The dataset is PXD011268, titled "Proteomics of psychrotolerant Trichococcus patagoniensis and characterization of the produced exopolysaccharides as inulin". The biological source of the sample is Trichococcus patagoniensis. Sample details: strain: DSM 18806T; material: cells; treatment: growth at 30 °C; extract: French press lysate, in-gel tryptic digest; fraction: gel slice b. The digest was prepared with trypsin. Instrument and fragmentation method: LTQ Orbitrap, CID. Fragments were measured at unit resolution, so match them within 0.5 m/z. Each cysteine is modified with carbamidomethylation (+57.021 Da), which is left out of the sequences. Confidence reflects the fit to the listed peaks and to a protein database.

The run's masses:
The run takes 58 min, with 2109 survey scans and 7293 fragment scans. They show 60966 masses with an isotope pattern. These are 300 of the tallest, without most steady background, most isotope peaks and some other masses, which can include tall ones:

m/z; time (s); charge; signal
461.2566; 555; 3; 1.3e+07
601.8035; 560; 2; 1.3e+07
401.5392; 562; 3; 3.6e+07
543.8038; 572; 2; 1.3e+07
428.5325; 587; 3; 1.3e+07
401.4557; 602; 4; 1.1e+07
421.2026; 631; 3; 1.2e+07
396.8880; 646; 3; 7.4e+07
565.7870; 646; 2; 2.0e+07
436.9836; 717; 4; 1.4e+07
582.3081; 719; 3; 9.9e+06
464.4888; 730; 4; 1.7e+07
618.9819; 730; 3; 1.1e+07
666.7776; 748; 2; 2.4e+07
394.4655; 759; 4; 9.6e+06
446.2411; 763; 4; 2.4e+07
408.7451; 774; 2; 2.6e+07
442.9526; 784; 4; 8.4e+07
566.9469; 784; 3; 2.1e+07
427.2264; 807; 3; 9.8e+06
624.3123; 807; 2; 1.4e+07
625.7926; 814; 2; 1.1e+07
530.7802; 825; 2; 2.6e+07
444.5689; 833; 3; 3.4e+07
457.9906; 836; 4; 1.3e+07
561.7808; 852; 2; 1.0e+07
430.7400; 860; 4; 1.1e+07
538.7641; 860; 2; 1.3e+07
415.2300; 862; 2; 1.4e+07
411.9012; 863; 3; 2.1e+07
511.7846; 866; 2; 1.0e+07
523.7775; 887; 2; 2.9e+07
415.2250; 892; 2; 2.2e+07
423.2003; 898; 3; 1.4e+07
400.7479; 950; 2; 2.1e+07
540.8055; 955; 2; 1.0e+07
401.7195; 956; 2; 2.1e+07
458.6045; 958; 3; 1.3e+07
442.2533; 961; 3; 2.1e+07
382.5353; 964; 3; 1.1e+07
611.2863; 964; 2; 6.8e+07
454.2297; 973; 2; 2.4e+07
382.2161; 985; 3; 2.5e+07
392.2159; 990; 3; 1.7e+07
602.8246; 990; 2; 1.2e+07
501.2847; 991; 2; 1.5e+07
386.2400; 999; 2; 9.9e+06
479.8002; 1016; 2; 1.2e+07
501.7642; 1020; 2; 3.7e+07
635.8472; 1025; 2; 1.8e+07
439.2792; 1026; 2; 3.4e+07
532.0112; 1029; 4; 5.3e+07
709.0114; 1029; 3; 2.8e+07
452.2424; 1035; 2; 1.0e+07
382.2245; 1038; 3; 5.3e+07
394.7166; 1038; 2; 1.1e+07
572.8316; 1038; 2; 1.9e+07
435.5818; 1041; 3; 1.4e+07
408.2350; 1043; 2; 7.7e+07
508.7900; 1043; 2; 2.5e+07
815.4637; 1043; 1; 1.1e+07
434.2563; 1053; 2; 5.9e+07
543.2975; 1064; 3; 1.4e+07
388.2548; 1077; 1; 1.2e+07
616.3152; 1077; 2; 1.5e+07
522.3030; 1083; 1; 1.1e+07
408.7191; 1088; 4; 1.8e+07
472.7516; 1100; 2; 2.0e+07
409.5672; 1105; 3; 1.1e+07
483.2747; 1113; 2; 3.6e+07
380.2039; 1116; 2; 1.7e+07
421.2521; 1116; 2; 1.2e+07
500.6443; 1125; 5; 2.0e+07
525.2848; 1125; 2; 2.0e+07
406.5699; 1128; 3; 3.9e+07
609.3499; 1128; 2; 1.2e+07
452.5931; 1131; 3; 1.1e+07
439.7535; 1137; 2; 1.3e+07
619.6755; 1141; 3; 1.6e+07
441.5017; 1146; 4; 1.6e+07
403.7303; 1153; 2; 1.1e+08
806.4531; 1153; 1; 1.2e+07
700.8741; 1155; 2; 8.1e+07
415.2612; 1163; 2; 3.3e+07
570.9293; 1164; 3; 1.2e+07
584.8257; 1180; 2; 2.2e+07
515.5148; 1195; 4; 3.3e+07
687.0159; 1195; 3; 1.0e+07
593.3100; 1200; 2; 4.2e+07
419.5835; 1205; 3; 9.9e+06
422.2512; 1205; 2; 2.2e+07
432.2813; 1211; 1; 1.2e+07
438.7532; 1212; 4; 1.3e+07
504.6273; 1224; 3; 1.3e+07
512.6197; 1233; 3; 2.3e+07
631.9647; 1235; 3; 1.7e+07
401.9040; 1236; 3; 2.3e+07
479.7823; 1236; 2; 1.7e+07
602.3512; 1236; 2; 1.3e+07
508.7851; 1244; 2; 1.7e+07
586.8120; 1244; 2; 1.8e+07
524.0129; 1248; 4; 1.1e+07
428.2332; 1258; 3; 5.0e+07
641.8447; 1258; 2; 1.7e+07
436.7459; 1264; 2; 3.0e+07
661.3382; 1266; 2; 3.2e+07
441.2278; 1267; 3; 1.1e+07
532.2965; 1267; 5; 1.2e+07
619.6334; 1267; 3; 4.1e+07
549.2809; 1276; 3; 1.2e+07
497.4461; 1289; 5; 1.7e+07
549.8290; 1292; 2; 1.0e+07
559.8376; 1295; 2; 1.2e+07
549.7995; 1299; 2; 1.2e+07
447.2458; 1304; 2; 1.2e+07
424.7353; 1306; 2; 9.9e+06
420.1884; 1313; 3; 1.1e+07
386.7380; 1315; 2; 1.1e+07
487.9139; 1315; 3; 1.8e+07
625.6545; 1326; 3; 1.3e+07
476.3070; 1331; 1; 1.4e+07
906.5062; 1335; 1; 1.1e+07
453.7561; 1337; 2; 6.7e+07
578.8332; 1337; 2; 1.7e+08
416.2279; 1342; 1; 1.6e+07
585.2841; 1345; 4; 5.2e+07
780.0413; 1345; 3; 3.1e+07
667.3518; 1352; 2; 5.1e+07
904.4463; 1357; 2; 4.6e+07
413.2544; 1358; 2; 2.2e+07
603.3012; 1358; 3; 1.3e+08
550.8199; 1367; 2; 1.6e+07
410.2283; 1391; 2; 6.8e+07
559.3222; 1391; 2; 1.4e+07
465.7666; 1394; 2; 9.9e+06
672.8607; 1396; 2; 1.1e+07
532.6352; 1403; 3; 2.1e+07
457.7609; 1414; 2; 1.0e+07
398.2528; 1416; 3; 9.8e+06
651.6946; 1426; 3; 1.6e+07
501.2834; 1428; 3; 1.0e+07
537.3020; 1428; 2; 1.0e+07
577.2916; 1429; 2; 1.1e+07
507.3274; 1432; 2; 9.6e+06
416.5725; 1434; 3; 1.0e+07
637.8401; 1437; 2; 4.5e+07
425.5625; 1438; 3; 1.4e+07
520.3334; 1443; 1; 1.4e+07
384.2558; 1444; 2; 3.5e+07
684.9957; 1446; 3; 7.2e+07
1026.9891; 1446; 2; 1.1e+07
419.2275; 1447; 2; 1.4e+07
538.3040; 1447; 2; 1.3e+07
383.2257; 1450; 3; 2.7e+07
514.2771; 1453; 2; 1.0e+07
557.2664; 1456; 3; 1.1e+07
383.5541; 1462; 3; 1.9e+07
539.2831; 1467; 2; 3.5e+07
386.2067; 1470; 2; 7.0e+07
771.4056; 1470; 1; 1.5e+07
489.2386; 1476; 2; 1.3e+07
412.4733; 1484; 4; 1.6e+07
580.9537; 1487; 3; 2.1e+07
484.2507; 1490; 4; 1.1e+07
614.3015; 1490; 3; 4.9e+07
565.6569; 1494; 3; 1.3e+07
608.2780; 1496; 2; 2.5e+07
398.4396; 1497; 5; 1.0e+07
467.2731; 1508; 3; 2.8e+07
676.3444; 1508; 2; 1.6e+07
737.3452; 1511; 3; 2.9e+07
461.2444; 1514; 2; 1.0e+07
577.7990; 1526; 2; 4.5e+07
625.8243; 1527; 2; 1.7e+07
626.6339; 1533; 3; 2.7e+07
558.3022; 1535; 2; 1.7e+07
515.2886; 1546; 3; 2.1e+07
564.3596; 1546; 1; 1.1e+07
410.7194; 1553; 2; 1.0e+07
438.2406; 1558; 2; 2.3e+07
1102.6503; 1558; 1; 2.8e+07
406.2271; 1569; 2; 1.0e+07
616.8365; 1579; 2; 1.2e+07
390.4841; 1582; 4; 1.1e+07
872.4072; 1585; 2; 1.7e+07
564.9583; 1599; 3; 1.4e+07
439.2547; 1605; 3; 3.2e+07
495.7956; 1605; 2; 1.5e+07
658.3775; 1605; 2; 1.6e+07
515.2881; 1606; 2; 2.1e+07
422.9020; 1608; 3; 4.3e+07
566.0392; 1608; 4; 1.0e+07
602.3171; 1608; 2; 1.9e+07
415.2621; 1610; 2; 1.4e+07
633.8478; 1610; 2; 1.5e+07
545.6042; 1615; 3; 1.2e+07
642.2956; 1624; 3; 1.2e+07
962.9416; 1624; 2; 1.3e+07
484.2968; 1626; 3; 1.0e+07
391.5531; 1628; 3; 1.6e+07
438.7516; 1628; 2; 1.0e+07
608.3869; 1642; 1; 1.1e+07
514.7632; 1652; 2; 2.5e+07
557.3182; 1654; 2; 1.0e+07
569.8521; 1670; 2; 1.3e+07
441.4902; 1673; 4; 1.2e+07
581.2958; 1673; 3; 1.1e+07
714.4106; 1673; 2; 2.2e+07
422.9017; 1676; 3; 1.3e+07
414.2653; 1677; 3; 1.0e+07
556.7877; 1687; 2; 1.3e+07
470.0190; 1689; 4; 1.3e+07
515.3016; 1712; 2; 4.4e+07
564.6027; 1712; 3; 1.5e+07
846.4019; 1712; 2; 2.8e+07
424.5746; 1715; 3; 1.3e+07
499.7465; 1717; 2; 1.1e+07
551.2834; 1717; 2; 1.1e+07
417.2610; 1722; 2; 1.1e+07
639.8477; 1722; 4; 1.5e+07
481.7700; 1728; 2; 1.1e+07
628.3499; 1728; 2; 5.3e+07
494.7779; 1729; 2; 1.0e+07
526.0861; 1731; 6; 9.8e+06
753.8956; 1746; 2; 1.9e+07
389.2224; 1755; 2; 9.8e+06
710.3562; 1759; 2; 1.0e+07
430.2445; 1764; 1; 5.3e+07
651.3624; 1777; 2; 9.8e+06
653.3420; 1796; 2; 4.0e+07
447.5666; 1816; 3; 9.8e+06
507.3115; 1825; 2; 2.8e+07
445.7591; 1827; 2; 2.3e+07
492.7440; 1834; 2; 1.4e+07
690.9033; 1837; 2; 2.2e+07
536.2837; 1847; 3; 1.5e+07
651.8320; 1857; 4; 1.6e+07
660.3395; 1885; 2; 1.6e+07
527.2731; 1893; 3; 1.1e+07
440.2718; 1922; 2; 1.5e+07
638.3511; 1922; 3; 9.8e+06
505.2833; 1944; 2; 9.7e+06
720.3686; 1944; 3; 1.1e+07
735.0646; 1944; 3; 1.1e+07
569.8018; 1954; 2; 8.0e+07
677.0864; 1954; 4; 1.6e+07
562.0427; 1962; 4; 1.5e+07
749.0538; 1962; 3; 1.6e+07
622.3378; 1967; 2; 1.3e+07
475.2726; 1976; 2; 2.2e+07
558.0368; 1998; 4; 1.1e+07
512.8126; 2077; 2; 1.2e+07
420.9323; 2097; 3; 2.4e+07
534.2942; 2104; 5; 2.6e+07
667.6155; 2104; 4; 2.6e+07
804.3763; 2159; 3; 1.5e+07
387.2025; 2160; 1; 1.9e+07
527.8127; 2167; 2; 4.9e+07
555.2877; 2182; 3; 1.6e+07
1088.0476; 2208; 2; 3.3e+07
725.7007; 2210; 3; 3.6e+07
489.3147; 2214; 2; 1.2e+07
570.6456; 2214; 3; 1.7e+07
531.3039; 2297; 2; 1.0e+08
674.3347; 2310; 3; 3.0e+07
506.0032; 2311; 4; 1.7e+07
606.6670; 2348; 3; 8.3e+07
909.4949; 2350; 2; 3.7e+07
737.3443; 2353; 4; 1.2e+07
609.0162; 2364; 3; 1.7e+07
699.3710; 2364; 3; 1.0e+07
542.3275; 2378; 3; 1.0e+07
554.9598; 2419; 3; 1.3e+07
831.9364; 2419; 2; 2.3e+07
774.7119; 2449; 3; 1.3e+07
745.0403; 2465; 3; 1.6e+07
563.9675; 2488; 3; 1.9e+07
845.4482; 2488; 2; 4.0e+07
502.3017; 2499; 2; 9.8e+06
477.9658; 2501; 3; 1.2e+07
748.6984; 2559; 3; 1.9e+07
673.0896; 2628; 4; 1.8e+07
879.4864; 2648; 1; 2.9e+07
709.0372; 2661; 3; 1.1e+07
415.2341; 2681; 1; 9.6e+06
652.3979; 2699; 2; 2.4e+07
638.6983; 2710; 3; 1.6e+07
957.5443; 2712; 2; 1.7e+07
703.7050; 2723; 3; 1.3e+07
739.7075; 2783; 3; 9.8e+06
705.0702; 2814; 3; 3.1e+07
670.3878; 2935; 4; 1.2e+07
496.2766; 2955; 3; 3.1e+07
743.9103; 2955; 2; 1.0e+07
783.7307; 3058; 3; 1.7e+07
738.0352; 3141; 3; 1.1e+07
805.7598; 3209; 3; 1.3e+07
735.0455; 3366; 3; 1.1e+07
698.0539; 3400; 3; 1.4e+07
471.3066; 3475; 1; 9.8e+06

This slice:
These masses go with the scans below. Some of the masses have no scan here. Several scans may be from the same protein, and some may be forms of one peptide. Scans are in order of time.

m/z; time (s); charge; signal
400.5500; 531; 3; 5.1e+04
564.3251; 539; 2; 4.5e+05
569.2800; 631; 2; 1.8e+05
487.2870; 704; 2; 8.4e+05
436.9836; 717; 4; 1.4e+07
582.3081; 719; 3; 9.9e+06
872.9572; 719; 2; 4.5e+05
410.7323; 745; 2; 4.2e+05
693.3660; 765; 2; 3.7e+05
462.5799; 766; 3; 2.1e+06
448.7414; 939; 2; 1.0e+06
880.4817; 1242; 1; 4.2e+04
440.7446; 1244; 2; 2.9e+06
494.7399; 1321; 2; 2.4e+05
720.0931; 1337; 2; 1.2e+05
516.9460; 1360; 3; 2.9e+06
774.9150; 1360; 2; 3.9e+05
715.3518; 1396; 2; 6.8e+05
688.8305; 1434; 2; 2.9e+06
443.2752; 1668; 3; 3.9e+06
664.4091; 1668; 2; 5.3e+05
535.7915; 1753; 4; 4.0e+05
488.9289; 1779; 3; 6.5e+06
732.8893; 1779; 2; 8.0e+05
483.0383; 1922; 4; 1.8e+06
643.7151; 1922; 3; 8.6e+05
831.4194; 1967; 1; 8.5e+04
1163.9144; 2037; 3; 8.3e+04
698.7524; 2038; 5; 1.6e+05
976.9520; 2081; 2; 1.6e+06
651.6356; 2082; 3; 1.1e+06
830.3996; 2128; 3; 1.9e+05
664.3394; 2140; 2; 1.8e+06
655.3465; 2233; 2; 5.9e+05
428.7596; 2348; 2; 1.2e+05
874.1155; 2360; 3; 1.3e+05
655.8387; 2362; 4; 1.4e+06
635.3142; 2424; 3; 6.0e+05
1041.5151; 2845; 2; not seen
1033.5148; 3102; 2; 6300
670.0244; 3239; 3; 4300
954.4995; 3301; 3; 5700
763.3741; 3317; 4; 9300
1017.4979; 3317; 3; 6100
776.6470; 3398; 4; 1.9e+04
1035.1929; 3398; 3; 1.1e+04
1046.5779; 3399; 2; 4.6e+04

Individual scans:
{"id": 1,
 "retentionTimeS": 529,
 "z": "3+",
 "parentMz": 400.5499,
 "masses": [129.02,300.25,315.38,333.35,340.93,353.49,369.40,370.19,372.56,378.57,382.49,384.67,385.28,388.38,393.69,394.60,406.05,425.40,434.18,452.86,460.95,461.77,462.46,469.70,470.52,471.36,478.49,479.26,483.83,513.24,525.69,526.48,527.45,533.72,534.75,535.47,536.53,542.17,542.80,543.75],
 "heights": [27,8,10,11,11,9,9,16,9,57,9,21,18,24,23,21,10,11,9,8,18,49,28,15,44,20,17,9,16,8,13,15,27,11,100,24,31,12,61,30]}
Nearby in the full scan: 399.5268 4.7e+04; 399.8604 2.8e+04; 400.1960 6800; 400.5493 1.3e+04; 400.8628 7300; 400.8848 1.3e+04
Best hit: MKENVKHWK - very likely
Protein: Glutamate synthase (NADH) large subunit (C8U37_10539, A0A2T5IMV9)
Fragment matches: y2 = 333.35, b7++ = 434.18, y7++ or y3 = 470.52, b8++ = 527.45, y8++ = 534.75

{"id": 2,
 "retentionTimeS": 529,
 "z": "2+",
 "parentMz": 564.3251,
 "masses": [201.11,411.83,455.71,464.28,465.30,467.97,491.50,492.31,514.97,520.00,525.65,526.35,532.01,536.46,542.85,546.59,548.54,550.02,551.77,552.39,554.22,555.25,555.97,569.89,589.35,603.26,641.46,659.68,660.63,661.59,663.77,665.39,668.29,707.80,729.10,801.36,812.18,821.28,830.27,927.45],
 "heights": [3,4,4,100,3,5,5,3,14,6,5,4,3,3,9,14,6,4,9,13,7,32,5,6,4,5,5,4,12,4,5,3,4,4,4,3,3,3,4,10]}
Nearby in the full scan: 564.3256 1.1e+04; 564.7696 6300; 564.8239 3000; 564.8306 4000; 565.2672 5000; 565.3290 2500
Best hit: VTPAVAEKANK - near certain
Protein: N5-carboxyaminoimidazole ribonucleotide synthase (purK, A0A2T5IIL4)
Fragment matches: b2 = 201.11, y9++ = 464.28, y10++ = 514.97, parent-H2O++ = 555.25, y5 = 589.35, b7 = 668.29, y8 = 830.27, y9 = 927.45

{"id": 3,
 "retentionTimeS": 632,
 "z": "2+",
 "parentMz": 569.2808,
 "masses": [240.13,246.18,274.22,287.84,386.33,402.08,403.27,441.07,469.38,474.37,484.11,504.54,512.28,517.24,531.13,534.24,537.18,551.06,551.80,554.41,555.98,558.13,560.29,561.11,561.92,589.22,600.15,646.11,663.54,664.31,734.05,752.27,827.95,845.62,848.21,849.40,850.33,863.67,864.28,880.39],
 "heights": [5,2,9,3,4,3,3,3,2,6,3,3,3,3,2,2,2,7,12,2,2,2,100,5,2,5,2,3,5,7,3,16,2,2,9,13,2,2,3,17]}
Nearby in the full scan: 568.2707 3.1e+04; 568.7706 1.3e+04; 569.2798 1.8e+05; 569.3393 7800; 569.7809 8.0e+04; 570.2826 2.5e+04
Best hit: EKQYDAEVR - near certain
Protein: Flotillin (C8U37_10422, A0A2T5INH4)
Fragment matches: b2-H2O = 240.13, y2 = 274.22, y3 = 403.27, y4 = 474.37, b4-H2O = 531.13, parent-H2O++ = 560.29, y5 = 589.22, b5 = 664.31, y6 = 752.27, b7 = 864.28, y7 = 880.39

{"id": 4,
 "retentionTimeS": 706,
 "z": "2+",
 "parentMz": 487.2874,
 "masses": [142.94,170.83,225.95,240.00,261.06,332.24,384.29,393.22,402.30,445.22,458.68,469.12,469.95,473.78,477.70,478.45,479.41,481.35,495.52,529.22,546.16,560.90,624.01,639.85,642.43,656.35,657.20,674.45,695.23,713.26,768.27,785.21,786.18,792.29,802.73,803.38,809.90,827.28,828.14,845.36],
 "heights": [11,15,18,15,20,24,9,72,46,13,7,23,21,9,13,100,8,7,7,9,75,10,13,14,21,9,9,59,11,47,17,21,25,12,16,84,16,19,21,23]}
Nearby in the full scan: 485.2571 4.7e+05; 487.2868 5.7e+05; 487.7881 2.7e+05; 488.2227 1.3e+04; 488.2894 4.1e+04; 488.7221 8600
Best hit: GIEKTIANK - near certain
Protein: Isocitrate dehydrogenase [NADP] (C8U37_101225, A0A2T5IRE4)
Fragment matches: a2 = 142.94, b2 = 170.83, y2 = 261.06, y3 = 332.24, y7++ = 402.30, y4 = 445.22, y8++ = 458.68, parent-H2O++ = 478.45, b5 = 529.22, y5 = 546.16, b6 = 642.43, y6-H2O = 656.35, y6 = 674.45, b7-H2O = 695.23, b7 = 713.26, y7 = 803.38, b8 = 827.28

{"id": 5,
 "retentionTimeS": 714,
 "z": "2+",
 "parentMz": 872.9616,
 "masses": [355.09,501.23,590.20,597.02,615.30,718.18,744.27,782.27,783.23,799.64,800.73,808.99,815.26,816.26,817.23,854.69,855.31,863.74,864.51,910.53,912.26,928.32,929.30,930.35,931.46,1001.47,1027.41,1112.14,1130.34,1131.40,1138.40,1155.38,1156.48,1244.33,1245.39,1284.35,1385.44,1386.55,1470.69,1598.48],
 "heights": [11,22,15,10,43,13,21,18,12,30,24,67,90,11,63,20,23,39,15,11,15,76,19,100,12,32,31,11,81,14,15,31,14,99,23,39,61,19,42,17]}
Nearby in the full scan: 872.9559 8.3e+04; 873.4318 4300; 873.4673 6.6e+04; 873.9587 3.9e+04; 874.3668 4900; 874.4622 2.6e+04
Best hit: SGSKTEQVIAENPEKK - near certain
Protein: 6-phosphogluconate dehydrogenase, decarboxylating (C8U37_10721, A0A2T5ILF1)
Fragment matches: y4 = 501.23, b6 = 590.20, y5 = 615.30, b7 = 718.18, y6 = 744.27, y7 = 815.26, y7 isotope = 816.26, b8 = 817.23, parent-H2O++ = 863.74, b9-H2O = 912.26, y8 = 928.32, y8 isotope = 929.30, b9 = 930.35, b9 isotope = 931.46, b10 = 1001.47, y9 = 1027.41, b11 = 1130.34, b11 isotope = 1131.40, y10-NH3 = 1138.40, y10 = 1155.38, y10 isotope = 1156.48, b12 = 1244.33, b12 isotope = 1245.39, y11 = 1284.35, y12 = 1385.44, y12 isotope = 1386.55, b14 = 1470.69, b15 = 1598.48

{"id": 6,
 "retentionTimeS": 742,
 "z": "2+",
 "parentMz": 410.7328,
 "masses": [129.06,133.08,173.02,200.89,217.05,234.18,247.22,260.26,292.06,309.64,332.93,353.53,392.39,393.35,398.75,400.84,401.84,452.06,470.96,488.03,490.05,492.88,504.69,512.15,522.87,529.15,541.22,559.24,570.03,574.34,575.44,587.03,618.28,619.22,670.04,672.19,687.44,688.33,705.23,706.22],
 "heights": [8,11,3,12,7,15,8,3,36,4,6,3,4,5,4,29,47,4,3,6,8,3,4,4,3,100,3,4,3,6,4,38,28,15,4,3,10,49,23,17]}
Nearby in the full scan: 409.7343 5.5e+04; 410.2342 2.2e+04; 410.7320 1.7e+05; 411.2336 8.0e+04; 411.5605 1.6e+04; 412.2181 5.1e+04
Best hit: YKPVVTN - very likely
Protein: Glutamate synthase (NADH) large subunit (C8U37_10539, A0A2T5IMV9)
Fragment matches: y1 = 133.08, y2-NH3 = 217.05, y2 = 234.18, b2 = 292.06, y3 = 332.93, parent-H2O++ = 401.84, b4 = 488.03, y5-NH3 = 512.15, y5 = 529.15, a5 = 559.24, b5 = 587.03, b6 = 688.33

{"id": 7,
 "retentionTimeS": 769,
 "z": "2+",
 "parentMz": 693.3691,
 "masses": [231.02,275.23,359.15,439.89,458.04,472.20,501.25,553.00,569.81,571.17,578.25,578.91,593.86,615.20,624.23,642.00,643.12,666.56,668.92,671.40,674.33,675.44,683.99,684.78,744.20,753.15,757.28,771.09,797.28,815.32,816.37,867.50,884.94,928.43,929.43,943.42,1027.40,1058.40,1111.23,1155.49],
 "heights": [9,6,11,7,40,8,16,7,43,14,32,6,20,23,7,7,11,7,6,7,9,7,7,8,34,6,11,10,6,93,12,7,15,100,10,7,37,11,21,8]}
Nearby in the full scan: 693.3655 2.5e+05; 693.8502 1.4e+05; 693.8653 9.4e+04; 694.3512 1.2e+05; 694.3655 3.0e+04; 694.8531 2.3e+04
Relative to scan 5, this peptide measures about 359.18 Da lighter. Shared peaks include that scan's y4, y5, y6, y7, y8, y9 and y10. Shifted by that mass: scan 5's b6 to 231.02 (b2 here), b7 to 359.15 (b3 here), b8 to 458.04 (b4 here), b9 to 571.17 (b5 here), b10 to 642.00 (b6 here).
Best hit: TEQVIAENPEKK - near certain
Protein: 6-phosphogluconate dehydrogenase, decarboxylating (C8U37_10721, A0A2T5ILF1)
Fragment matches: b2 = 231.02, y2 = 275.23, b3 = 359.15, b4-H2O = 439.89, b4 = 458.04, y4 = 501.25, b5-H2O = 553.00, b5 = 571.17, y10++ = 578.25, y5 = 615.20, b6-H2O = 624.23, b6 = 642.00, y11++ = 643.12, y6 = 744.20, b7-H2O = 753.15, b7 = 771.09, y7-H2O = 797.28, y7 = 815.32, y7 isotope = 816.37, y8 = 928.43, y8 isotope = 929.43, y9 = 1027.40, b10 = 1111.23, y10 = 1155.49

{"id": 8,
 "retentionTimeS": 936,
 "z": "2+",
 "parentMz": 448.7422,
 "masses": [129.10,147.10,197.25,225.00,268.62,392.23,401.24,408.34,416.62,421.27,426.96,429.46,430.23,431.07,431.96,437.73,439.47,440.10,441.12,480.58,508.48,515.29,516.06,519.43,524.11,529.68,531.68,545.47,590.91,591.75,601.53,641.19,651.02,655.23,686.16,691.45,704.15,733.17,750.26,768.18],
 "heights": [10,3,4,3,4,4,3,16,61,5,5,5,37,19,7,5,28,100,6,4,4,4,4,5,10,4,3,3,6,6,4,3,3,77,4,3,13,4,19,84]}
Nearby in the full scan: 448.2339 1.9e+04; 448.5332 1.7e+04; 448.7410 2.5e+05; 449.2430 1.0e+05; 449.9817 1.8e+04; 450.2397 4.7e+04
Best hit: KIMMM[Oxidation]VK - toss-up; else KIMM[Oxidation]MVK - long shot
The doubt is over which residue is modified.
Protein: 6-phosphogluconate dehydrogenase, decarboxylating (C8U37_10721, A0A2T5ILF1)
Fragment matches (best match): y1-H2O = 129.10, y1 = 147.10, b2-NH3 = 225.00, parent-H2O++ = 440.10, y4 = 524.11, b5 = 651.02, y5 = 655.23, b6-NH3 = 733.17, b6 = 750.26, y6 = 768.18

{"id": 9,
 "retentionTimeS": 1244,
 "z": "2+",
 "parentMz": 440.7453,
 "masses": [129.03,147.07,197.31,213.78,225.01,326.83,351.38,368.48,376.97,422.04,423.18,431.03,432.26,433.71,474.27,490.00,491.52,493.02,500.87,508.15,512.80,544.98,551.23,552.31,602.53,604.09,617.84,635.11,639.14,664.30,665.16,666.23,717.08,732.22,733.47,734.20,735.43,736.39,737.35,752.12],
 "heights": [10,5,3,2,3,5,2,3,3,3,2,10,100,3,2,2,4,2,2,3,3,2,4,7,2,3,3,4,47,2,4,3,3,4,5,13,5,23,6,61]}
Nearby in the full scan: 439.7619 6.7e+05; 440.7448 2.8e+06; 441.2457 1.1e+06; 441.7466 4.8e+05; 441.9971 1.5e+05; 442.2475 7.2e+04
Best hit: KIMMMVK - near certain
Protein: 6-phosphogluconate dehydrogenase, decarboxylating (C8U37_10721, A0A2T5ILF1)
Fragment matches: y1-H2O = 129.03, y1 = 147.07, b2-NH3 = 225.01, y3 = 376.97, y4-H2O = 490.00, y4 = 508.15, b5 = 635.11, y5 = 639.14, b6 = 734.20, y6 = 752.12

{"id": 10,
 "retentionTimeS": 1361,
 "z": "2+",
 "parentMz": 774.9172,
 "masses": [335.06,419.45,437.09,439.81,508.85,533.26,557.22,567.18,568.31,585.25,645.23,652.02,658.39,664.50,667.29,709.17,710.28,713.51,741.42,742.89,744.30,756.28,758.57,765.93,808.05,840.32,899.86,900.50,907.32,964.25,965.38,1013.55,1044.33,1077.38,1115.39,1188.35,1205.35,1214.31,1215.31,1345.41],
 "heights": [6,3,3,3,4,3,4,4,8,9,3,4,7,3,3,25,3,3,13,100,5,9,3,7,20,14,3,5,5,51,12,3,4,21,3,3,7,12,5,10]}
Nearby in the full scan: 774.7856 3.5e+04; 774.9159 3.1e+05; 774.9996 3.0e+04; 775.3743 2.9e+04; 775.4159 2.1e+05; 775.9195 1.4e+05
Best hit: SKQQIGVVGM[Oxidation]AVMGK - near certain
Protein: 6-phosphogluconate dehydrogenase, decarboxylating (C8U37_10721, A0A2T5ILF1)
Fragment matches: y3 = 335.06, a5 = 557.22, b5-H2O = 567.18, b5-NH3 = 568.31, b5 = 585.25, y6 = 652.02, y13++ = 667.29, y7 = 709.17, y7 isotope = 710.28, b7 = 741.42, parent-H2O++ = 765.93, y8 = 808.05, b8 = 840.32, y9 = 907.32, y10 = 964.25, y10 isotope = 965.38, b10 = 1044.33, y11 = 1077.38, b11 = 1115.39, y12-NH3 = 1188.35, y12 = 1205.35, b12 = 1214.31, b12 isotope = 1215.31, b13 = 1345.41

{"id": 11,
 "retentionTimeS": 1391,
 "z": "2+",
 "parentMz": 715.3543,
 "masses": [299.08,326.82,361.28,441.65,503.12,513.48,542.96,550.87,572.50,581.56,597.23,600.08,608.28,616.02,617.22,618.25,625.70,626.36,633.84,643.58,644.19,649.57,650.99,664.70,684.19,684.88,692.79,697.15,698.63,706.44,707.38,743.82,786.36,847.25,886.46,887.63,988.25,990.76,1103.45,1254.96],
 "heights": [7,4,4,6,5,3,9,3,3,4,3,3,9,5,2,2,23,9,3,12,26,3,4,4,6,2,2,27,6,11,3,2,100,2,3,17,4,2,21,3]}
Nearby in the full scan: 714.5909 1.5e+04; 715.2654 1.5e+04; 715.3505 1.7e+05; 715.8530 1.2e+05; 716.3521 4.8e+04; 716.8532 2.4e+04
Best hit: YYDTTPAGSIVSR - near certain
Protein: ATP-binding cassette subfamily B protein (C8U37_10918, A0A2T5IK98)
Fragment matches: a2 = 299.08, y3 = 361.28, b4 = 542.96, y6 = 618.25, b5-H2O = 626.36, y12++ = 633.84, b5 = 644.19, parent-H2O++ = 706.44, y8 = 786.36, y9 = 887.63, y11 = 1103.45

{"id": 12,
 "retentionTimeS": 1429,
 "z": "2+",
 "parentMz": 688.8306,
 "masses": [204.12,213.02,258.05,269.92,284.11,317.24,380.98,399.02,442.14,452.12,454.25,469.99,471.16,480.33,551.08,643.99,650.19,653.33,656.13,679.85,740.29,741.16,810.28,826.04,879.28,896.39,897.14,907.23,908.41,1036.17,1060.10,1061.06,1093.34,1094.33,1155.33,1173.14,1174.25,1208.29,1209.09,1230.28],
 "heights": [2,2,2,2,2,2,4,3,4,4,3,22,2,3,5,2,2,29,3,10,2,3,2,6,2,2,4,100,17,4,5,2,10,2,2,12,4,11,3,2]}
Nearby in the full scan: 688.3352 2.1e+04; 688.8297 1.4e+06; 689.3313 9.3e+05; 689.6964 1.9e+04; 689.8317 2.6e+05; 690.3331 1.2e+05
Best hit: APDGEPCVAYIGK - near certain
Protein: 6-phosphogluconate dehydrogenase, decarboxylating (C8U37_10721, A0A2T5ILF1)
Fragment matches: y8++ = 454.25, b5 = 469.99, b5 isotope = 471.16, y5 = 551.08, y6 = 650.19, y12++ = 653.33, parent-H2O++ = 679.85, b8 = 826.04, b9 = 897.14, y8 = 907.23, y8 isotope = 908.41, y9 = 1036.17, b10 = 1060.10, b10 isotope = 1061.06, y10 = 1093.34, y10 isotope = 1094.33, b11-H2O = 1155.33, b11 = 1173.14, b11 isotope = 1174.25, y11 = 1208.29, y11 isotope = 1209.09, b12 = 1230.28

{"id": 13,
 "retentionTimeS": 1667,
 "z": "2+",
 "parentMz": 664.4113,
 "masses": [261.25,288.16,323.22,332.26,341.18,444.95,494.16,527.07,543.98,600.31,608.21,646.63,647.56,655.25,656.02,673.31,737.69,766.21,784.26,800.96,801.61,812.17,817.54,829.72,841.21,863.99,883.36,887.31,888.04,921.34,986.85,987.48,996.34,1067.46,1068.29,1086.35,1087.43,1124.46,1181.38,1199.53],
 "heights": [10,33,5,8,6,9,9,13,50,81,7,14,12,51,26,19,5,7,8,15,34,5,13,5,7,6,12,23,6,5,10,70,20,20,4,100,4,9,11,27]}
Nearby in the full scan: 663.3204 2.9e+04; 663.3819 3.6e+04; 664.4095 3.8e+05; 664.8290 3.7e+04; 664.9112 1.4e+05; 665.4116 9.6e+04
Best hit: KIVWKEVLAGGK - near certain
Protein: Isocitrate dehydrogenase [NADP] (C8U37_101225, A0A2T5IRE4)
Fragment matches: y3 = 261.25, b3-H2O = 323.22, y4 = 332.26, b3 = 341.18, y5 = 444.95, y9++ = 494.16, b4 = 527.07, y6 = 543.98, y11++ = 600.31, y7 = 673.31, b6-H2O = 766.21, y8 = 801.61, b7 = 883.36, y9 = 987.48, b8 = 996.34, b9 = 1067.46, y10 = 1086.35, y10 isotope = 1087.43, b10 = 1124.46, b11 = 1181.38, y11 = 1199.53

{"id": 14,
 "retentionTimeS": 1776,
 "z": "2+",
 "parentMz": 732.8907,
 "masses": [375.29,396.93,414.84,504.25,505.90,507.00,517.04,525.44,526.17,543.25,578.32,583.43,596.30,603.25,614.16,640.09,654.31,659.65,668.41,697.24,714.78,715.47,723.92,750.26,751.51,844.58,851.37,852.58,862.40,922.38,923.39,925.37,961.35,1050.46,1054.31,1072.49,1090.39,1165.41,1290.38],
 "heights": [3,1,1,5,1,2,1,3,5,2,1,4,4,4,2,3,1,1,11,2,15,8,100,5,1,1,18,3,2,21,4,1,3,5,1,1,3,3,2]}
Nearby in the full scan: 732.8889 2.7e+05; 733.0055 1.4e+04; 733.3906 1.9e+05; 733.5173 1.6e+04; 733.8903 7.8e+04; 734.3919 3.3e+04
Best hit: EGLDKATFVESIR - near certain
Protein: 6-phosphogluconate dehydrogenase, decarboxylating (C8U37_10721, A0A2T5ILF1)
Fragment matches: y3 = 375.29, y4 = 504.25, b5-NH3 = 526.17, y10++ = 583.43, b6-H2O = 596.30, y5 = 603.25, b6 = 614.16, y12++ = 668.41, b7-H2O = 697.24, parent-H2O++ = 723.92, y6 = 750.26, y7 = 851.37, b8 = 862.40, y8 = 922.38, y8 isotope = 923.39, b9 = 961.35, y9 = 1050.46, b10 = 1090.39, y10 = 1165.41

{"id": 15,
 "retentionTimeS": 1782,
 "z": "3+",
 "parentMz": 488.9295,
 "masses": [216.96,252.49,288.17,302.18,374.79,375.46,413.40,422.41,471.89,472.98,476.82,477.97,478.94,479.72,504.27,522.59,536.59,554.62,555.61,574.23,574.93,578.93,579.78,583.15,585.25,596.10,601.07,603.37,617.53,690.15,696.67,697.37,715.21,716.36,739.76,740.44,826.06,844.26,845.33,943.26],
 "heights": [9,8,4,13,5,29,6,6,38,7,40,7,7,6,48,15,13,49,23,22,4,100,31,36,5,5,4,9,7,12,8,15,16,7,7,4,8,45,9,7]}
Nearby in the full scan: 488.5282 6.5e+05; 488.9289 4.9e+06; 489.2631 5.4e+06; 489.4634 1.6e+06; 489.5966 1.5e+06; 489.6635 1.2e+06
Same neutral mass as scan 14, in a different charge state and at about the same time. Shared peaks include that scan's y4, y5 and y10++.
Best hit: EGLDKATFVESIR - near certain
Protein: 6-phosphogluconate dehydrogenase, decarboxylating (C8U37_10721, A0A2T5ILF1)
Fragment matches: y2 = 288.17, y5++ = 302.18, y3 or y6++ = 375.46, y4 = 504.27, y10-H2O++ = 574.23, y10++ = 583.15, y5-H2O = 585.25, y5 = 603.37, b7-H2O = 697.37, b7 = 715.21, b7 isotope = 716.36

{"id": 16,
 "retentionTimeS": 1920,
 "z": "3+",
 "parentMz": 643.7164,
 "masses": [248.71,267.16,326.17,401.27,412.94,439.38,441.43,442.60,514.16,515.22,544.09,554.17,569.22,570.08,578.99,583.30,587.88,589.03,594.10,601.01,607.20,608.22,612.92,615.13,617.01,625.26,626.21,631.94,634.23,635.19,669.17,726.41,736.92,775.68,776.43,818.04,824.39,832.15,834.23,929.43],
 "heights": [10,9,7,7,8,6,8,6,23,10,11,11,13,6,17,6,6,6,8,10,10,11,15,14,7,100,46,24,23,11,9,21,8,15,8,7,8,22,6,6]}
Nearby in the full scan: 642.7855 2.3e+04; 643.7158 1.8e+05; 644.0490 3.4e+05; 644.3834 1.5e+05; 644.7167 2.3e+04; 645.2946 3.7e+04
Best hit: EHLVAIKGPLTTPIGGGIR - very likely
Protein: Isocitrate dehydrogenase [NADP] (C8U37_101225, A0A2T5IRE4)
Fragment matches: b2 = 267.16, y18+++ = 601.01, y13-H2O++ or y13-NH3++ = 625.26, y13++ = 634.23, y7 = 669.17, y15++ = 726.41, y16++ = 775.68, y17++ = 832.15

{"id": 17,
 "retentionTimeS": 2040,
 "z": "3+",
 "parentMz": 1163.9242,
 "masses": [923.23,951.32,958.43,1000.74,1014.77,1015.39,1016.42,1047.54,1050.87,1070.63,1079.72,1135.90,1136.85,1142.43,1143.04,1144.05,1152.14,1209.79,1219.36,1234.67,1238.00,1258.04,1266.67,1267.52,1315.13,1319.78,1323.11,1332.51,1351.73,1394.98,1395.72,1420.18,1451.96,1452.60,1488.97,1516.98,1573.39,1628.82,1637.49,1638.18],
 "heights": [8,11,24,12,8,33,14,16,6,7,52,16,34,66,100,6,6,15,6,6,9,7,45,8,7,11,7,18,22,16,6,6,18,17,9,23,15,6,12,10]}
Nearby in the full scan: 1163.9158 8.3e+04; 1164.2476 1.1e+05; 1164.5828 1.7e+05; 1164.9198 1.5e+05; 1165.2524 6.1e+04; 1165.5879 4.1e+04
Best hit: SKELENSGINFIGTGVSGGEEGALKGPSIM[Oxidation]PGGQR - near certain
Protein: 6-phosphogluconate dehydrogenase, decarboxylating (C8U37_10721, A0A2T5ILF1)
Fragment matches: y9 or b9 = 958.43, y21++ = 1000.74, y10 = 1015.39, y10 isotope = 1016.42, y22++ = 1050.87, y23-H2O++ = 1070.63, y23++ = 1079.72, y24++ = 1135.90, y25++ = 1209.79, b11 = 1219.36, b25++ = 1238.00, y26++ or b26++ = 1266.67, b27++ = 1315.13, y27++ = 1323.11, b12 = 1332.51, y28++ = 1351.73, y29++ = 1394.98, y30++ = 1451.96, b30++ = 1488.97, y31++ = 1516.98, y32++ = 1573.39, y33++ = 1638.18

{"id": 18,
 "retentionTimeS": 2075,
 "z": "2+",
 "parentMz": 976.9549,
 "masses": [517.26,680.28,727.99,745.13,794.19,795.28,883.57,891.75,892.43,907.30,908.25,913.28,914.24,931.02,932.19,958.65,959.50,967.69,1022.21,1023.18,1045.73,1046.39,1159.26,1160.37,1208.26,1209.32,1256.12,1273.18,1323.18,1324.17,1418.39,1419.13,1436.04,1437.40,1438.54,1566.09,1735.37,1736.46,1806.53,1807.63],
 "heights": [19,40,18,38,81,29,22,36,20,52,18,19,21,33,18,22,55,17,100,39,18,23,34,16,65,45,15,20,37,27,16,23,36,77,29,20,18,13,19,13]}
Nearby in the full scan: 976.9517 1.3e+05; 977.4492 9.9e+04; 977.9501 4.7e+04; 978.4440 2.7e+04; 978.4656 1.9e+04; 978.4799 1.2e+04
Best hit: VASEENDWDLNYGEIAK - near certain
Protein: 6-phosphogluconate dehydrogenase, decarboxylating (C8U37_10721, A0A2T5ILF1)
Fragment matches: y5 = 517.26, y6 = 680.28, b7-NH3 = 727.99, b7 = 745.13, y7 = 794.19, y7 isotope = 795.28, y15++ = 891.75, y8 = 907.30, y8 isotope = 908.25, b8-H2O = 913.28, b8-NH3 = 914.24, b8 = 931.02, b8 isotope = 932.19, parent-H2O++ = 967.69, y9 = 1022.21, y9 isotope = 1023.18, b9 = 1046.39, b10 = 1159.26, b10 isotope = 1160.37, y10 = 1208.26, y10 isotope = 1209.32, b11 = 1273.18, y11 = 1323.18, y11 isotope = 1324.17, b12-H2O = 1418.39, y12 = 1437.40, y12 isotope = 1438.54, b15 = 1735.37, b15 isotope = 1736.46, b16 = 1806.53, b16 isotope = 1807.63

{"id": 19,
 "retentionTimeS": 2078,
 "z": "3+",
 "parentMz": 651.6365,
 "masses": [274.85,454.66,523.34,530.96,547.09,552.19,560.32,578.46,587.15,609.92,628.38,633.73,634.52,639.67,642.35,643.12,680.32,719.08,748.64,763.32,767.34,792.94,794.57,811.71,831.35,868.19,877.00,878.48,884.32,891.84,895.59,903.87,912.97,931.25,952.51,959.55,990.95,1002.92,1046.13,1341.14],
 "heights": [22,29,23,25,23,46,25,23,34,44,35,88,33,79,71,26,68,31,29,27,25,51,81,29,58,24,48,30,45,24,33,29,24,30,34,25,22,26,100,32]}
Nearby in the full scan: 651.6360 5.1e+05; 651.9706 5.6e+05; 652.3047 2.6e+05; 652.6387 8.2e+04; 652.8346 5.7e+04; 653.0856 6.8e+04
Same neutral mass as scan 18, at another charge and at about the same time. The peaks in common include that scan's b8, y6, y7 and y15++.
Best hit: VASEENDWDLNYGEIAK - very likely
Protein: 6-phosphogluconate dehydrogenase, decarboxylating (C8U37_10721, A0A2T5ILF1)
Fragment matches: y8++ = 454.66, b11-H2O++ = 628.38, y6 = 680.32, b12++ or y12++ = 719.08, y7 = 794.57, b14++ = 811.71, b15++ = 868.19, y15++ = 891.84, b16++ = 903.87, b8 = 931.25

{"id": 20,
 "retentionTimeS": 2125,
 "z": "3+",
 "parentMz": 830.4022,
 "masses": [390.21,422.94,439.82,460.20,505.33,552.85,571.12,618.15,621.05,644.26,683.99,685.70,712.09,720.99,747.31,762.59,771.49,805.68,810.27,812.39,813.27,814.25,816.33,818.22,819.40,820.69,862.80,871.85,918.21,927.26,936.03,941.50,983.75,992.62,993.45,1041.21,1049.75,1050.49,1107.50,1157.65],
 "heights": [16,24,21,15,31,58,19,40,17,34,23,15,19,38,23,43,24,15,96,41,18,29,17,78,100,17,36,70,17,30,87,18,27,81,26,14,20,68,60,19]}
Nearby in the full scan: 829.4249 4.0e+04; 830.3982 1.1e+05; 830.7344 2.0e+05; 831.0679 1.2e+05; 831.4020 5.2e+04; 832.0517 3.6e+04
Best hit: M[Oxidation]GHITILTDDQEATLSEIDNTR - very likely
Protein: N5-carboxyaminoimidazole ribonucleotide synthase (purK, A0A2T5IIL4)
Fragment matches: y3 = 390.21, y4 = 505.33, y5 = 618.15, b12++ = 685.70, y6 = 747.31, y20+++ = 762.59, y7-H2O = 816.33, b15-H2O++ = 819.40, b16++ = 871.85, b19++ = 1050.49, b20++ = 1107.50

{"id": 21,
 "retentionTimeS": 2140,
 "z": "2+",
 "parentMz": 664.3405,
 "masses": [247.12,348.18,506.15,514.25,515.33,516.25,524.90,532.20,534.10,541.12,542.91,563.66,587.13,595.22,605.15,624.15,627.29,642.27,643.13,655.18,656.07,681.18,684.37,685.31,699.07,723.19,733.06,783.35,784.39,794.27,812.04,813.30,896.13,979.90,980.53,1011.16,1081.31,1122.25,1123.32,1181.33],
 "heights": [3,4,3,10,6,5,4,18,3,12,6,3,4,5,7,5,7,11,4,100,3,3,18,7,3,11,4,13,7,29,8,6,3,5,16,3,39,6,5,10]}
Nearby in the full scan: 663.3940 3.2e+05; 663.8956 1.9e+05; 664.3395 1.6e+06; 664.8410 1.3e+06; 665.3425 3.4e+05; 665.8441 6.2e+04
Best hit: VFTWAQYDAVK - near certain
Protein: Isocitrate dehydrogenase [NADP] (C8U37_101225, A0A2T5IRE4)
Fragment matches: b2 = 247.12, b3 = 348.18, a4 = 506.15, y9-H2O++ = 532.20, b4 = 534.10, y9++ = 541.12, b5-H2O = 587.13, y5 = 595.22, b5 = 605.15, parent-H2O++ = 655.18, y6 = 723.19, y7 = 794.27, y8 = 980.53, y9 = 1081.31, b10 = 1181.33

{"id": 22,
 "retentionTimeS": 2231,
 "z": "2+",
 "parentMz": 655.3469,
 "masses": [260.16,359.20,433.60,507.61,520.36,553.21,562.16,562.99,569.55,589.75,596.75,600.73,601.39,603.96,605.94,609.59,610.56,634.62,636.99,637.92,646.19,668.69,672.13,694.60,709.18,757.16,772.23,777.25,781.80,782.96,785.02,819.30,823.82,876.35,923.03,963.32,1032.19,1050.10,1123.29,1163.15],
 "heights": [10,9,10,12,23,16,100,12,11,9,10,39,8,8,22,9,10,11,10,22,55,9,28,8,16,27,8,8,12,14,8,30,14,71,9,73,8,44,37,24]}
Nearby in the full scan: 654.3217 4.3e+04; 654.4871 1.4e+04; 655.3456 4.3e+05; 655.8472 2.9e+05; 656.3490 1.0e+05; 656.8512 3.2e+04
Best hit: VSCSGFAELVIK - near certain
Protein: Isocitrate dehydrogenase [NADP] (C8U37_101225, A0A2T5IRE4)
Fragment matches: y2 = 260.16, y3 = 359.20, y10-H2O++ = 553.21, y10++ = 562.16, y11-H2O++ = 596.75, y5 = 601.39, y11++ = 605.94, b6 = 637.92, parent-H2O++ = 646.19, y6 = 672.13, b7 = 709.18, y7 = 819.30, y8 = 876.35, y9 = 963.32, b10-H2O = 1032.19, b10 = 1050.10, y10 = 1123.29, b11 = 1163.15

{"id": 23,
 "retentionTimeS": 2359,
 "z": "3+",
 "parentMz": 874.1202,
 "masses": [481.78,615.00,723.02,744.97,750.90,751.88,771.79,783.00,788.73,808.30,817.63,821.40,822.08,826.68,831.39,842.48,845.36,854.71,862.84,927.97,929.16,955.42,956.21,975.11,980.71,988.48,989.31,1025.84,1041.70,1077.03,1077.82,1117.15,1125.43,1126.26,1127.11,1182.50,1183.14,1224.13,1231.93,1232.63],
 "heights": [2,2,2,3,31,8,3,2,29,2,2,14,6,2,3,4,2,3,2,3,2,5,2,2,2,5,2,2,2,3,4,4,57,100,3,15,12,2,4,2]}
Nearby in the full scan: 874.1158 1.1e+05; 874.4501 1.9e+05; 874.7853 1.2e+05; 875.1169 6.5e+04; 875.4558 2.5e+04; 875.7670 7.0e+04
Best hit: SAVLPANIIQAQRDYFGAHTYER - very likely
Protein: 6-phosphogluconate dehydrogenase, decarboxylating (C8U37_10721, A0A2T5ILF1)
Fragment matches: y19+++ = 750.90, y12++ = 771.79, y20+++ = 788.73, b15++ or y21+++ = 821.40, y22+++ = 845.36, y15++ = 927.97, y17++ = 1041.70, y18++ = 1077.03, y19++ = 1125.43, y20++ = 1182.50, y21++ = 1231.93

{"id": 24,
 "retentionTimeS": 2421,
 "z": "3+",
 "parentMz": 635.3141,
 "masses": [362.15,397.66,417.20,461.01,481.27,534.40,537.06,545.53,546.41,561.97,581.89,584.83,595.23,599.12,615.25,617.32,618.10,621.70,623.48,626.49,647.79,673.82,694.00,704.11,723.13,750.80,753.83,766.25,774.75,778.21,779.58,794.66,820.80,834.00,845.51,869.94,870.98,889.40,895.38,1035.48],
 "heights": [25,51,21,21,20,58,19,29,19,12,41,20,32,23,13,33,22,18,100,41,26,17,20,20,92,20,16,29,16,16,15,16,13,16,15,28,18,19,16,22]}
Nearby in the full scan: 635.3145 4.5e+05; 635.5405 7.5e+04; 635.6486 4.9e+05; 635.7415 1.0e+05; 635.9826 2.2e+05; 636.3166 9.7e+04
Best hit: no peptide assigned

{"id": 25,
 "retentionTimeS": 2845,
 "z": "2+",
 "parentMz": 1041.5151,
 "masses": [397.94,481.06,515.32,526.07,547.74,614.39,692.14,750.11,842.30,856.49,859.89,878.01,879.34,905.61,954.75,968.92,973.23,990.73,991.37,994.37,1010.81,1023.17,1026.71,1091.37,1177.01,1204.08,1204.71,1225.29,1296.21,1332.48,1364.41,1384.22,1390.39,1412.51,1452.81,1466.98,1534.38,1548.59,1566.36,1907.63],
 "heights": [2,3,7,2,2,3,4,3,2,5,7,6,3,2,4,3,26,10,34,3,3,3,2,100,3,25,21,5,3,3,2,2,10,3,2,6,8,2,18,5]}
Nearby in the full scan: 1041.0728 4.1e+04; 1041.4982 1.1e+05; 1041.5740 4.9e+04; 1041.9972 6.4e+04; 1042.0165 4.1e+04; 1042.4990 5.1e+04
Best hit: AFDLTGSWLPDETM[Oxidation]DVIR - very likely
Protein: Isocitrate dehydrogenase [NADP] (C8U37_101225, A0A2T5IRE4)
Fragment matches: b7 = 692.14, y6 = 750.11, b8 = 878.01, y7 = 879.34, b9-H2O = 973.23, b9 = 991.37, y8 = 994.37, y9 = 1091.37, y10 = 1204.71, b12 = 1332.48, y11 = 1390.39, y13 = 1534.38, b17 = 1907.63

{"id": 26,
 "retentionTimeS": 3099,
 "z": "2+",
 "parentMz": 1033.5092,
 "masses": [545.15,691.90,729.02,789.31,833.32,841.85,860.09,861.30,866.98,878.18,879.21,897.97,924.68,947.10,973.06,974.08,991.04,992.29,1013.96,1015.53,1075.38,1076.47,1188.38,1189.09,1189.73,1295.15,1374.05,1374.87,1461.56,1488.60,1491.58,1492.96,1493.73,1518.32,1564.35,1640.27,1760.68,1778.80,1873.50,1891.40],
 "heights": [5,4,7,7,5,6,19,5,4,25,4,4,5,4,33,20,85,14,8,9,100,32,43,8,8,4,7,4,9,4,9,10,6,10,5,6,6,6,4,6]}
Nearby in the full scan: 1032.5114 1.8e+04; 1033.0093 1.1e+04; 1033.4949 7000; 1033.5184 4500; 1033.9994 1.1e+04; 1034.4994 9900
Relative to scan 25, this peptide measures about 16.01 Da lighter. The peaks in common include that scan's b7, b8 and b9. Moved by the same mass: scan 25's y9 to 1075.38, y10 to 1188.38, y13 to 1518.32.
Best hit: AFDLTGSWLPDETMDVIR - near certain
Protein: Isocitrate dehydrogenase [NADP] (C8U37_101225, A0A2T5IRE4)
Fragment matches: b7 = 691.90, b8-H2O = 860.09, y15++ = 866.98, b8 = 878.18, b8 isotope = 879.21, b9 = 991.04, y9 = 1075.38, y9 isotope = 1076.47, y10 = 1188.38, y12 = 1461.56, y13 = 1518.32, b14 = 1564.35, b16-H2O = 1760.68, b16 = 1778.80, b17-H2O = 1873.50

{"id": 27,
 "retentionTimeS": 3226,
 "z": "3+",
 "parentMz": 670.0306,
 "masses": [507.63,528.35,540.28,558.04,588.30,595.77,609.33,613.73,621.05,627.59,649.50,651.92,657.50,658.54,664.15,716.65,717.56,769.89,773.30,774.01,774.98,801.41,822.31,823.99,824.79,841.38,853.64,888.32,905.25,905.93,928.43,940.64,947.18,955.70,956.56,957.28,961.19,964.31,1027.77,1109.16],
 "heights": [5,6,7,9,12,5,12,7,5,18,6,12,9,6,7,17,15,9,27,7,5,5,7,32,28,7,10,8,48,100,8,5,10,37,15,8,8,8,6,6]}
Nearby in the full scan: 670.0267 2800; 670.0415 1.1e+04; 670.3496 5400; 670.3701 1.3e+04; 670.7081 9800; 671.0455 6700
Best hit: PTYTIEEFVASLEKPRK - near certain
Protein: 6-phosphogluconate dehydrogenase, decarboxylating (C8U37_10721, A0A2T5ILF1)
Fragment matches: y4 = 528.35, y10++ = 588.30, y5 = 657.50, parent-H2O+++ = 664.15, y12++ = 716.65, y13++ = 773.30, y14++ = 823.99, b15++ = 853.64, y15++ = 905.93, y8 = 928.43, y16-H2O++ = 947.18, y16++ = 955.70, y9 = 1027.77

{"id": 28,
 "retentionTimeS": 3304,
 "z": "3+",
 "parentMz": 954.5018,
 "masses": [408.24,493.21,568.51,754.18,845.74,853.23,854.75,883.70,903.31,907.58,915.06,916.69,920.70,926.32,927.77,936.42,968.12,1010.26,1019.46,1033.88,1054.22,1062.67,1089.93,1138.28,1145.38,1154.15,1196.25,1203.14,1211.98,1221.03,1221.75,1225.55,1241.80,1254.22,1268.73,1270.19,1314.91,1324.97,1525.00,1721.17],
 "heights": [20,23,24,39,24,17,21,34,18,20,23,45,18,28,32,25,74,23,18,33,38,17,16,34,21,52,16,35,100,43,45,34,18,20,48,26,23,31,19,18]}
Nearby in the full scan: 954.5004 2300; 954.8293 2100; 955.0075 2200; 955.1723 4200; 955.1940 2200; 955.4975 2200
Best hit: VLILDEATANIDTETELLIQESM[Oxidation]RK - very likely
Protein: ATP-binding cassette subfamily B protein (C8U37_10918, A0A2T5IK98)
Fragment matches: b7 = 754.18, y14-H2O++ = 845.74, y14++ = 854.75, y23+++ = 883.70, y7 = 907.58, b9 = 926.32, y16++ = 968.12, y18++ = 1054.22, y19++ = 1089.93, y20-H2O++ = 1145.38, b21-H2O++ or y20++ = 1154.15, y21-H2O++ = 1203.14, y21++ = 1211.98, y22++ = 1268.73, y23++ = 1324.97

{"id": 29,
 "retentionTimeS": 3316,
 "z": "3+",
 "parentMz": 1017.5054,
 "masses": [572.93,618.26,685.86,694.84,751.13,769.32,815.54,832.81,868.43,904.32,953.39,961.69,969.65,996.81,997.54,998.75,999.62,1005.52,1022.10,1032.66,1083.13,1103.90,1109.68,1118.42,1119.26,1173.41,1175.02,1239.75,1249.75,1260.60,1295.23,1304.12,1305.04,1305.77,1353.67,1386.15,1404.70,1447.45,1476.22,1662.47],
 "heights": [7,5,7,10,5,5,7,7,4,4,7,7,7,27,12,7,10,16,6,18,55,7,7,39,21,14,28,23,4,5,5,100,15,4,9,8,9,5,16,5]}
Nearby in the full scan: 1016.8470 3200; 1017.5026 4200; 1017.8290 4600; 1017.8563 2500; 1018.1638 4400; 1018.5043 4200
Best hit: VGSTVEEIATAAEQYLSKPTEDLENEAR - near certain
Protein: Flotillin (C8U37_10422, A0A2T5INH4)
Fragment matches: y5 = 618.26, y12++ = 694.84, b8 = 815.54, y14++ = 832.81, b9-H2O = 868.43, y16++ = 961.69, y17++ = 996.81, y18++ = 1032.66, y19++ = 1083.13, y20-H2O++ = 1109.68, y20++ = 1118.42, y10 = 1173.41, y21++ = 1175.02, y22++ = 1239.75, y23-H2O++ = 1295.23, y23++ = 1304.12, y24++ = 1353.67, y26++ = 1447.45, y27++ = 1476.22

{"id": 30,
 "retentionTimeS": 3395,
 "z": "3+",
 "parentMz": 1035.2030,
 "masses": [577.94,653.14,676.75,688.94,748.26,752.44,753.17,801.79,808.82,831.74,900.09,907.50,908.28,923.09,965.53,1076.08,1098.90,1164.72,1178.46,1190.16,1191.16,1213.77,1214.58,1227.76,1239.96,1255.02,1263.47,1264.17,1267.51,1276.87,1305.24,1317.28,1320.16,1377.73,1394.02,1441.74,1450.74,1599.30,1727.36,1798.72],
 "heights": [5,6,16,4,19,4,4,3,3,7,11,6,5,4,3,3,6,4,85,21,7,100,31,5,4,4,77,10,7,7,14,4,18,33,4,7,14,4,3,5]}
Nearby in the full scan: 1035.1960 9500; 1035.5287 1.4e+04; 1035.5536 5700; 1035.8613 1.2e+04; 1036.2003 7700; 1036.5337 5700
Best hit: DAYDLVAPILEQISAKAPDGEPCVAYIGK - near certain
Protein: 6-phosphogluconate dehydrogenase, decarboxylating (C8U37_10721, A0A2T5ILF1)
Fragment matches: b5 = 577.94, y12++ = 653.14, y13++ = 688.94, b7 = 748.26, y16++ = 831.74, b17++ = 900.09, y8 = 907.50, b21++ = 1098.90, y22++ = 1178.46, y23++ = 1213.77, b23++ = 1227.76, y24++ = 1263.47, b24++ = 1276.87, y12 = 1305.24, y25++ = 1320.16, y26++ = 1377.73, b26++ = 1394.02, b27++ = 1450.74, b17 = 1798.72

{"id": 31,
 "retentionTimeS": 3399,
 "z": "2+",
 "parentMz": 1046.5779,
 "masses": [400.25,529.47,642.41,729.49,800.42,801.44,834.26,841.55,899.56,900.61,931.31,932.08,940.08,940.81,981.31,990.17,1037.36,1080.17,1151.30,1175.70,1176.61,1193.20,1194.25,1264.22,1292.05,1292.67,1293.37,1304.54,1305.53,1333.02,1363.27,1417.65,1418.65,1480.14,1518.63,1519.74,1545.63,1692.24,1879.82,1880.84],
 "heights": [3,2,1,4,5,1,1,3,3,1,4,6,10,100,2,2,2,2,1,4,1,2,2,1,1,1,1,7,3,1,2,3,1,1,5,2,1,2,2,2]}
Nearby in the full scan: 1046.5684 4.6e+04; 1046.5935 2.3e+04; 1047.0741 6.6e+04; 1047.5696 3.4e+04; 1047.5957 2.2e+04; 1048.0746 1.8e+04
Best hit: LVPTYTIEEFVASLEKPR - near certain
Protein: 6-phosphogluconate dehydrogenase, decarboxylating (C8U37_10721, A0A2T5ILF1)
Fragment matches: y3 = 400.25, y5 = 642.41, y6 = 729.49, y7 = 800.42, y7 isotope = 801.44, y14++ = 841.55, y16-H2O++ = 931.31, y16++ = 940.81, y17++ = 990.17, b11 = 1292.67, y11 = 1304.54, y11 isotope = 1305.53, y12 = 1417.65, y12 isotope = 1418.65, y13 = 1518.63, y13 isotope = 1519.74

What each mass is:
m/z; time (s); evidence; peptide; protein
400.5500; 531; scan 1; MKENVKHWK; Glutamate synthase (NADH) large subunit (A0A2T5IMV9)
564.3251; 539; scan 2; VTPAVAEKANK; purK
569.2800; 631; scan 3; EKQYDAEVR; Flotillin (A0A2T5INH4)
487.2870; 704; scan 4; GIEKTIANK; Isocitrate dehydrogenase [NADP] (A0A2T5IRE4)
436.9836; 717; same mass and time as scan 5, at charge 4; SGSKTEQVIAENPEKK; 6-phosphogluconate dehydrogenase, decarboxylating (A0A2T5ILF1)
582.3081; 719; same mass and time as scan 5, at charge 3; SGSKTEQVIAENPEKK; 6-phosphogluconate dehydrogenase, decarboxylating (A0A2T5ILF1)
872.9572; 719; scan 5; SGSKTEQVIAENPEKK; 6-phosphogluconate dehydrogenase, decarboxylating (A0A2T5ILF1)
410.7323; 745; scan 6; YKPVVTN; Glutamate synthase (NADH) large subunit (A0A2T5IMV9)
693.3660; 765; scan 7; TEQVIAENPEKK; 6-phosphogluconate dehydrogenase, decarboxylating (A0A2T5ILF1)
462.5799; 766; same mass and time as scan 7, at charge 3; TEQVIAENPEKK; 6-phosphogluconate dehydrogenase, decarboxylating (A0A2T5ILF1)
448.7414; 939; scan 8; KIMMM[Oxidation]VK (site uncertain); 6-phosphogluconate dehydrogenase, decarboxylating (A0A2T5ILF1)
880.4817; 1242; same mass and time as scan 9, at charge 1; KIMMMVK; 6-phosphogluconate dehydrogenase, decarboxylating (A0A2T5ILF1)
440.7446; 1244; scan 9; KIMMMVK; 6-phosphogluconate dehydrogenase, decarboxylating (A0A2T5ILF1)
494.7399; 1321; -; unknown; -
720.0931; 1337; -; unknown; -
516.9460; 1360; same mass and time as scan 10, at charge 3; SKQQIGVVGM[Oxidation]AVMGK; 6-phosphogluconate dehydrogenase, decarboxylating (A0A2T5ILF1)
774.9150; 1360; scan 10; SKQQIGVVGM[Oxidation]AVMGK; 6-phosphogluconate dehydrogenase, decarboxylating (A0A2T5ILF1)
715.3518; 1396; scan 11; YYDTTPAGSIVSR; ATP-binding cassette subfamily B protein (A0A2T5IK98)
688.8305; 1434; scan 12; APDGEPCVAYIGK; 6-phosphogluconate dehydrogenase, decarboxylating (A0A2T5ILF1)
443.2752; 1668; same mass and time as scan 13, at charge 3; KIVWKEVLAGGK; Isocitrate dehydrogenase [NADP] (A0A2T5IRE4)
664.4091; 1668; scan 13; KIVWKEVLAGGK; Isocitrate dehydrogenase [NADP] (A0A2T5IRE4)
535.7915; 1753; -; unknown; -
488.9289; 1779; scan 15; EGLDKATFVESIR; 6-phosphogluconate dehydrogenase, decarboxylating (A0A2T5ILF1)
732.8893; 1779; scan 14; EGLDKATFVESIR; 6-phosphogluconate dehydrogenase, decarboxylating (A0A2T5ILF1)
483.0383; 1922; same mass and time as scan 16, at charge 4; EHLVAIKGPLTTPIGGGIR; Isocitrate dehydrogenase [NADP] (A0A2T5IRE4)
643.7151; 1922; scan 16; EHLVAIKGPLTTPIGGGIR; Isocitrate dehydrogenase [NADP] (A0A2T5IRE4)
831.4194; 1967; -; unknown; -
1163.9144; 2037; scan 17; SKELENSGINFIGTGVSGGEEGALKGPSIM[Oxidation]PGGQR; 6-phosphogluconate dehydrogenase, decarboxylating (A0A2T5ILF1)
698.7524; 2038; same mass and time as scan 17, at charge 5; SKELENSGINFIGTGVSGGEEGALKGPSIM[Oxidation]PGGQR; 6-phosphogluconate dehydrogenase, decarboxylating (A0A2T5ILF1)
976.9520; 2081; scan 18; VASEENDWDLNYGEIAK; 6-phosphogluconate dehydrogenase, decarboxylating (A0A2T5ILF1)
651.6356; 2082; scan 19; VASEENDWDLNYGEIAK; 6-phosphogluconate dehydrogenase, decarboxylating (A0A2T5ILF1)
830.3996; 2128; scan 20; M[Oxidation]GHITILTDDQEATLSEIDNTR; purK
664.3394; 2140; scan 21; VFTWAQYDAVK; Isocitrate dehydrogenase [NADP] (A0A2T5IRE4)
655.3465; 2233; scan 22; VSCSGFAELVIK; Isocitrate dehydrogenase [NADP] (A0A2T5IRE4)
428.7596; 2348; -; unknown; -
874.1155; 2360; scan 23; SAVLPANIIQAQRDYFGAHTYER; 6-phosphogluconate dehydrogenase, decarboxylating (A0A2T5ILF1)
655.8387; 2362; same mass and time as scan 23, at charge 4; SAVLPANIIQAQRDYFGAHTYER; 6-phosphogluconate dehydrogenase, decarboxylating (A0A2T5ILF1)
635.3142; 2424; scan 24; unknown; -
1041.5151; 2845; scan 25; AFDLTGSWLPDETM[Oxidation]DVIR; Isocitrate dehydrogenase [NADP] (A0A2T5IRE4)
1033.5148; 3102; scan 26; AFDLTGSWLPDETMDVIR; Isocitrate dehydrogenase [NADP] (A0A2T5IRE4)
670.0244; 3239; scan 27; PTYTIEEFVASLEKPRK; 6-phosphogluconate dehydrogenase, decarboxylating (A0A2T5ILF1)
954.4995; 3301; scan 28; VLILDEATANIDTETELLIQESM[Oxidation]RK; ATP-binding cassette subfamily B protein (A0A2T5IK98)
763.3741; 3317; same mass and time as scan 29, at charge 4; VGSTVEEIATAAEQYLSKPTEDLENEAR; Flotillin (A0A2T5INH4)
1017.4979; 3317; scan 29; VGSTVEEIATAAEQYLSKPTEDLENEAR; Flotillin (A0A2T5INH4)
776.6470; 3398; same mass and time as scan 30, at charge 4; DAYDLVAPILEQISAKAPDGEPCVAYIGK; 6-phosphogluconate dehydrogenase, decarboxylating (A0A2T5ILF1)
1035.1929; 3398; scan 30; DAYDLVAPILEQISAKAPDGEPCVAYIGK; 6-phosphogluconate dehydrogenase, decarboxylating (A0A2T5ILF1)
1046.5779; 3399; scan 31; LVPTYTIEEFVASLEKPR; 6-phosphogluconate dehydrogenase, decarboxylating (A0A2T5ILF1)

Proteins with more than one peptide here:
- Scans 1 and 6: 2 peptides of Glutamate synthase (NADH) large subunit (C8U37_10539, A0A2T5IMV9). These scans cover residues 1198-1206 and 1519-1525 of its 1525 residues.
- Scans 2 and 20: 2 peptides of N5-carboxyaminoimidazole ribonucleotide synthase (purK, A0A2T5IIL4). These scans cover residues 230-240 and 352-373 of its 380 residues.
- Scans 3 and 29: 2 peptides of Flotillin (C8U37_10422, A0A2T5INH4). These scans cover residues 112-139 and 314-322 of its 503 residues.
- Scans 4, 13, 16, 21, 22, 25 and 26: 6 peptides of Isocitrate dehydrogenase [NADP] (C8U37_101225, A0A2T5IRE4). These scans cover residues 55-103, 248-258, 385-393 and 411-422 of its 424 residues.
- Scans 5, 7, 8, 9, 10, 12, 14, 15, 17, 18, 19, 23, 27, 30 and 31: 12 peptides of 6-phosphogluconate dehydrogenase, decarboxylating (C8U37_10721, A0A2T5ILF1). These scans cover residues 2-16, 35-75, 112-175, 313-325, 345-361 and 436-458 of its 478 residues.
- Scans 11 and 28: 2 peptides of ATP-binding cassette subfamily B protein (C8U37_10918, A0A2T5IK98). These scans cover residues 123-135 and 509-533 of its 591 residues.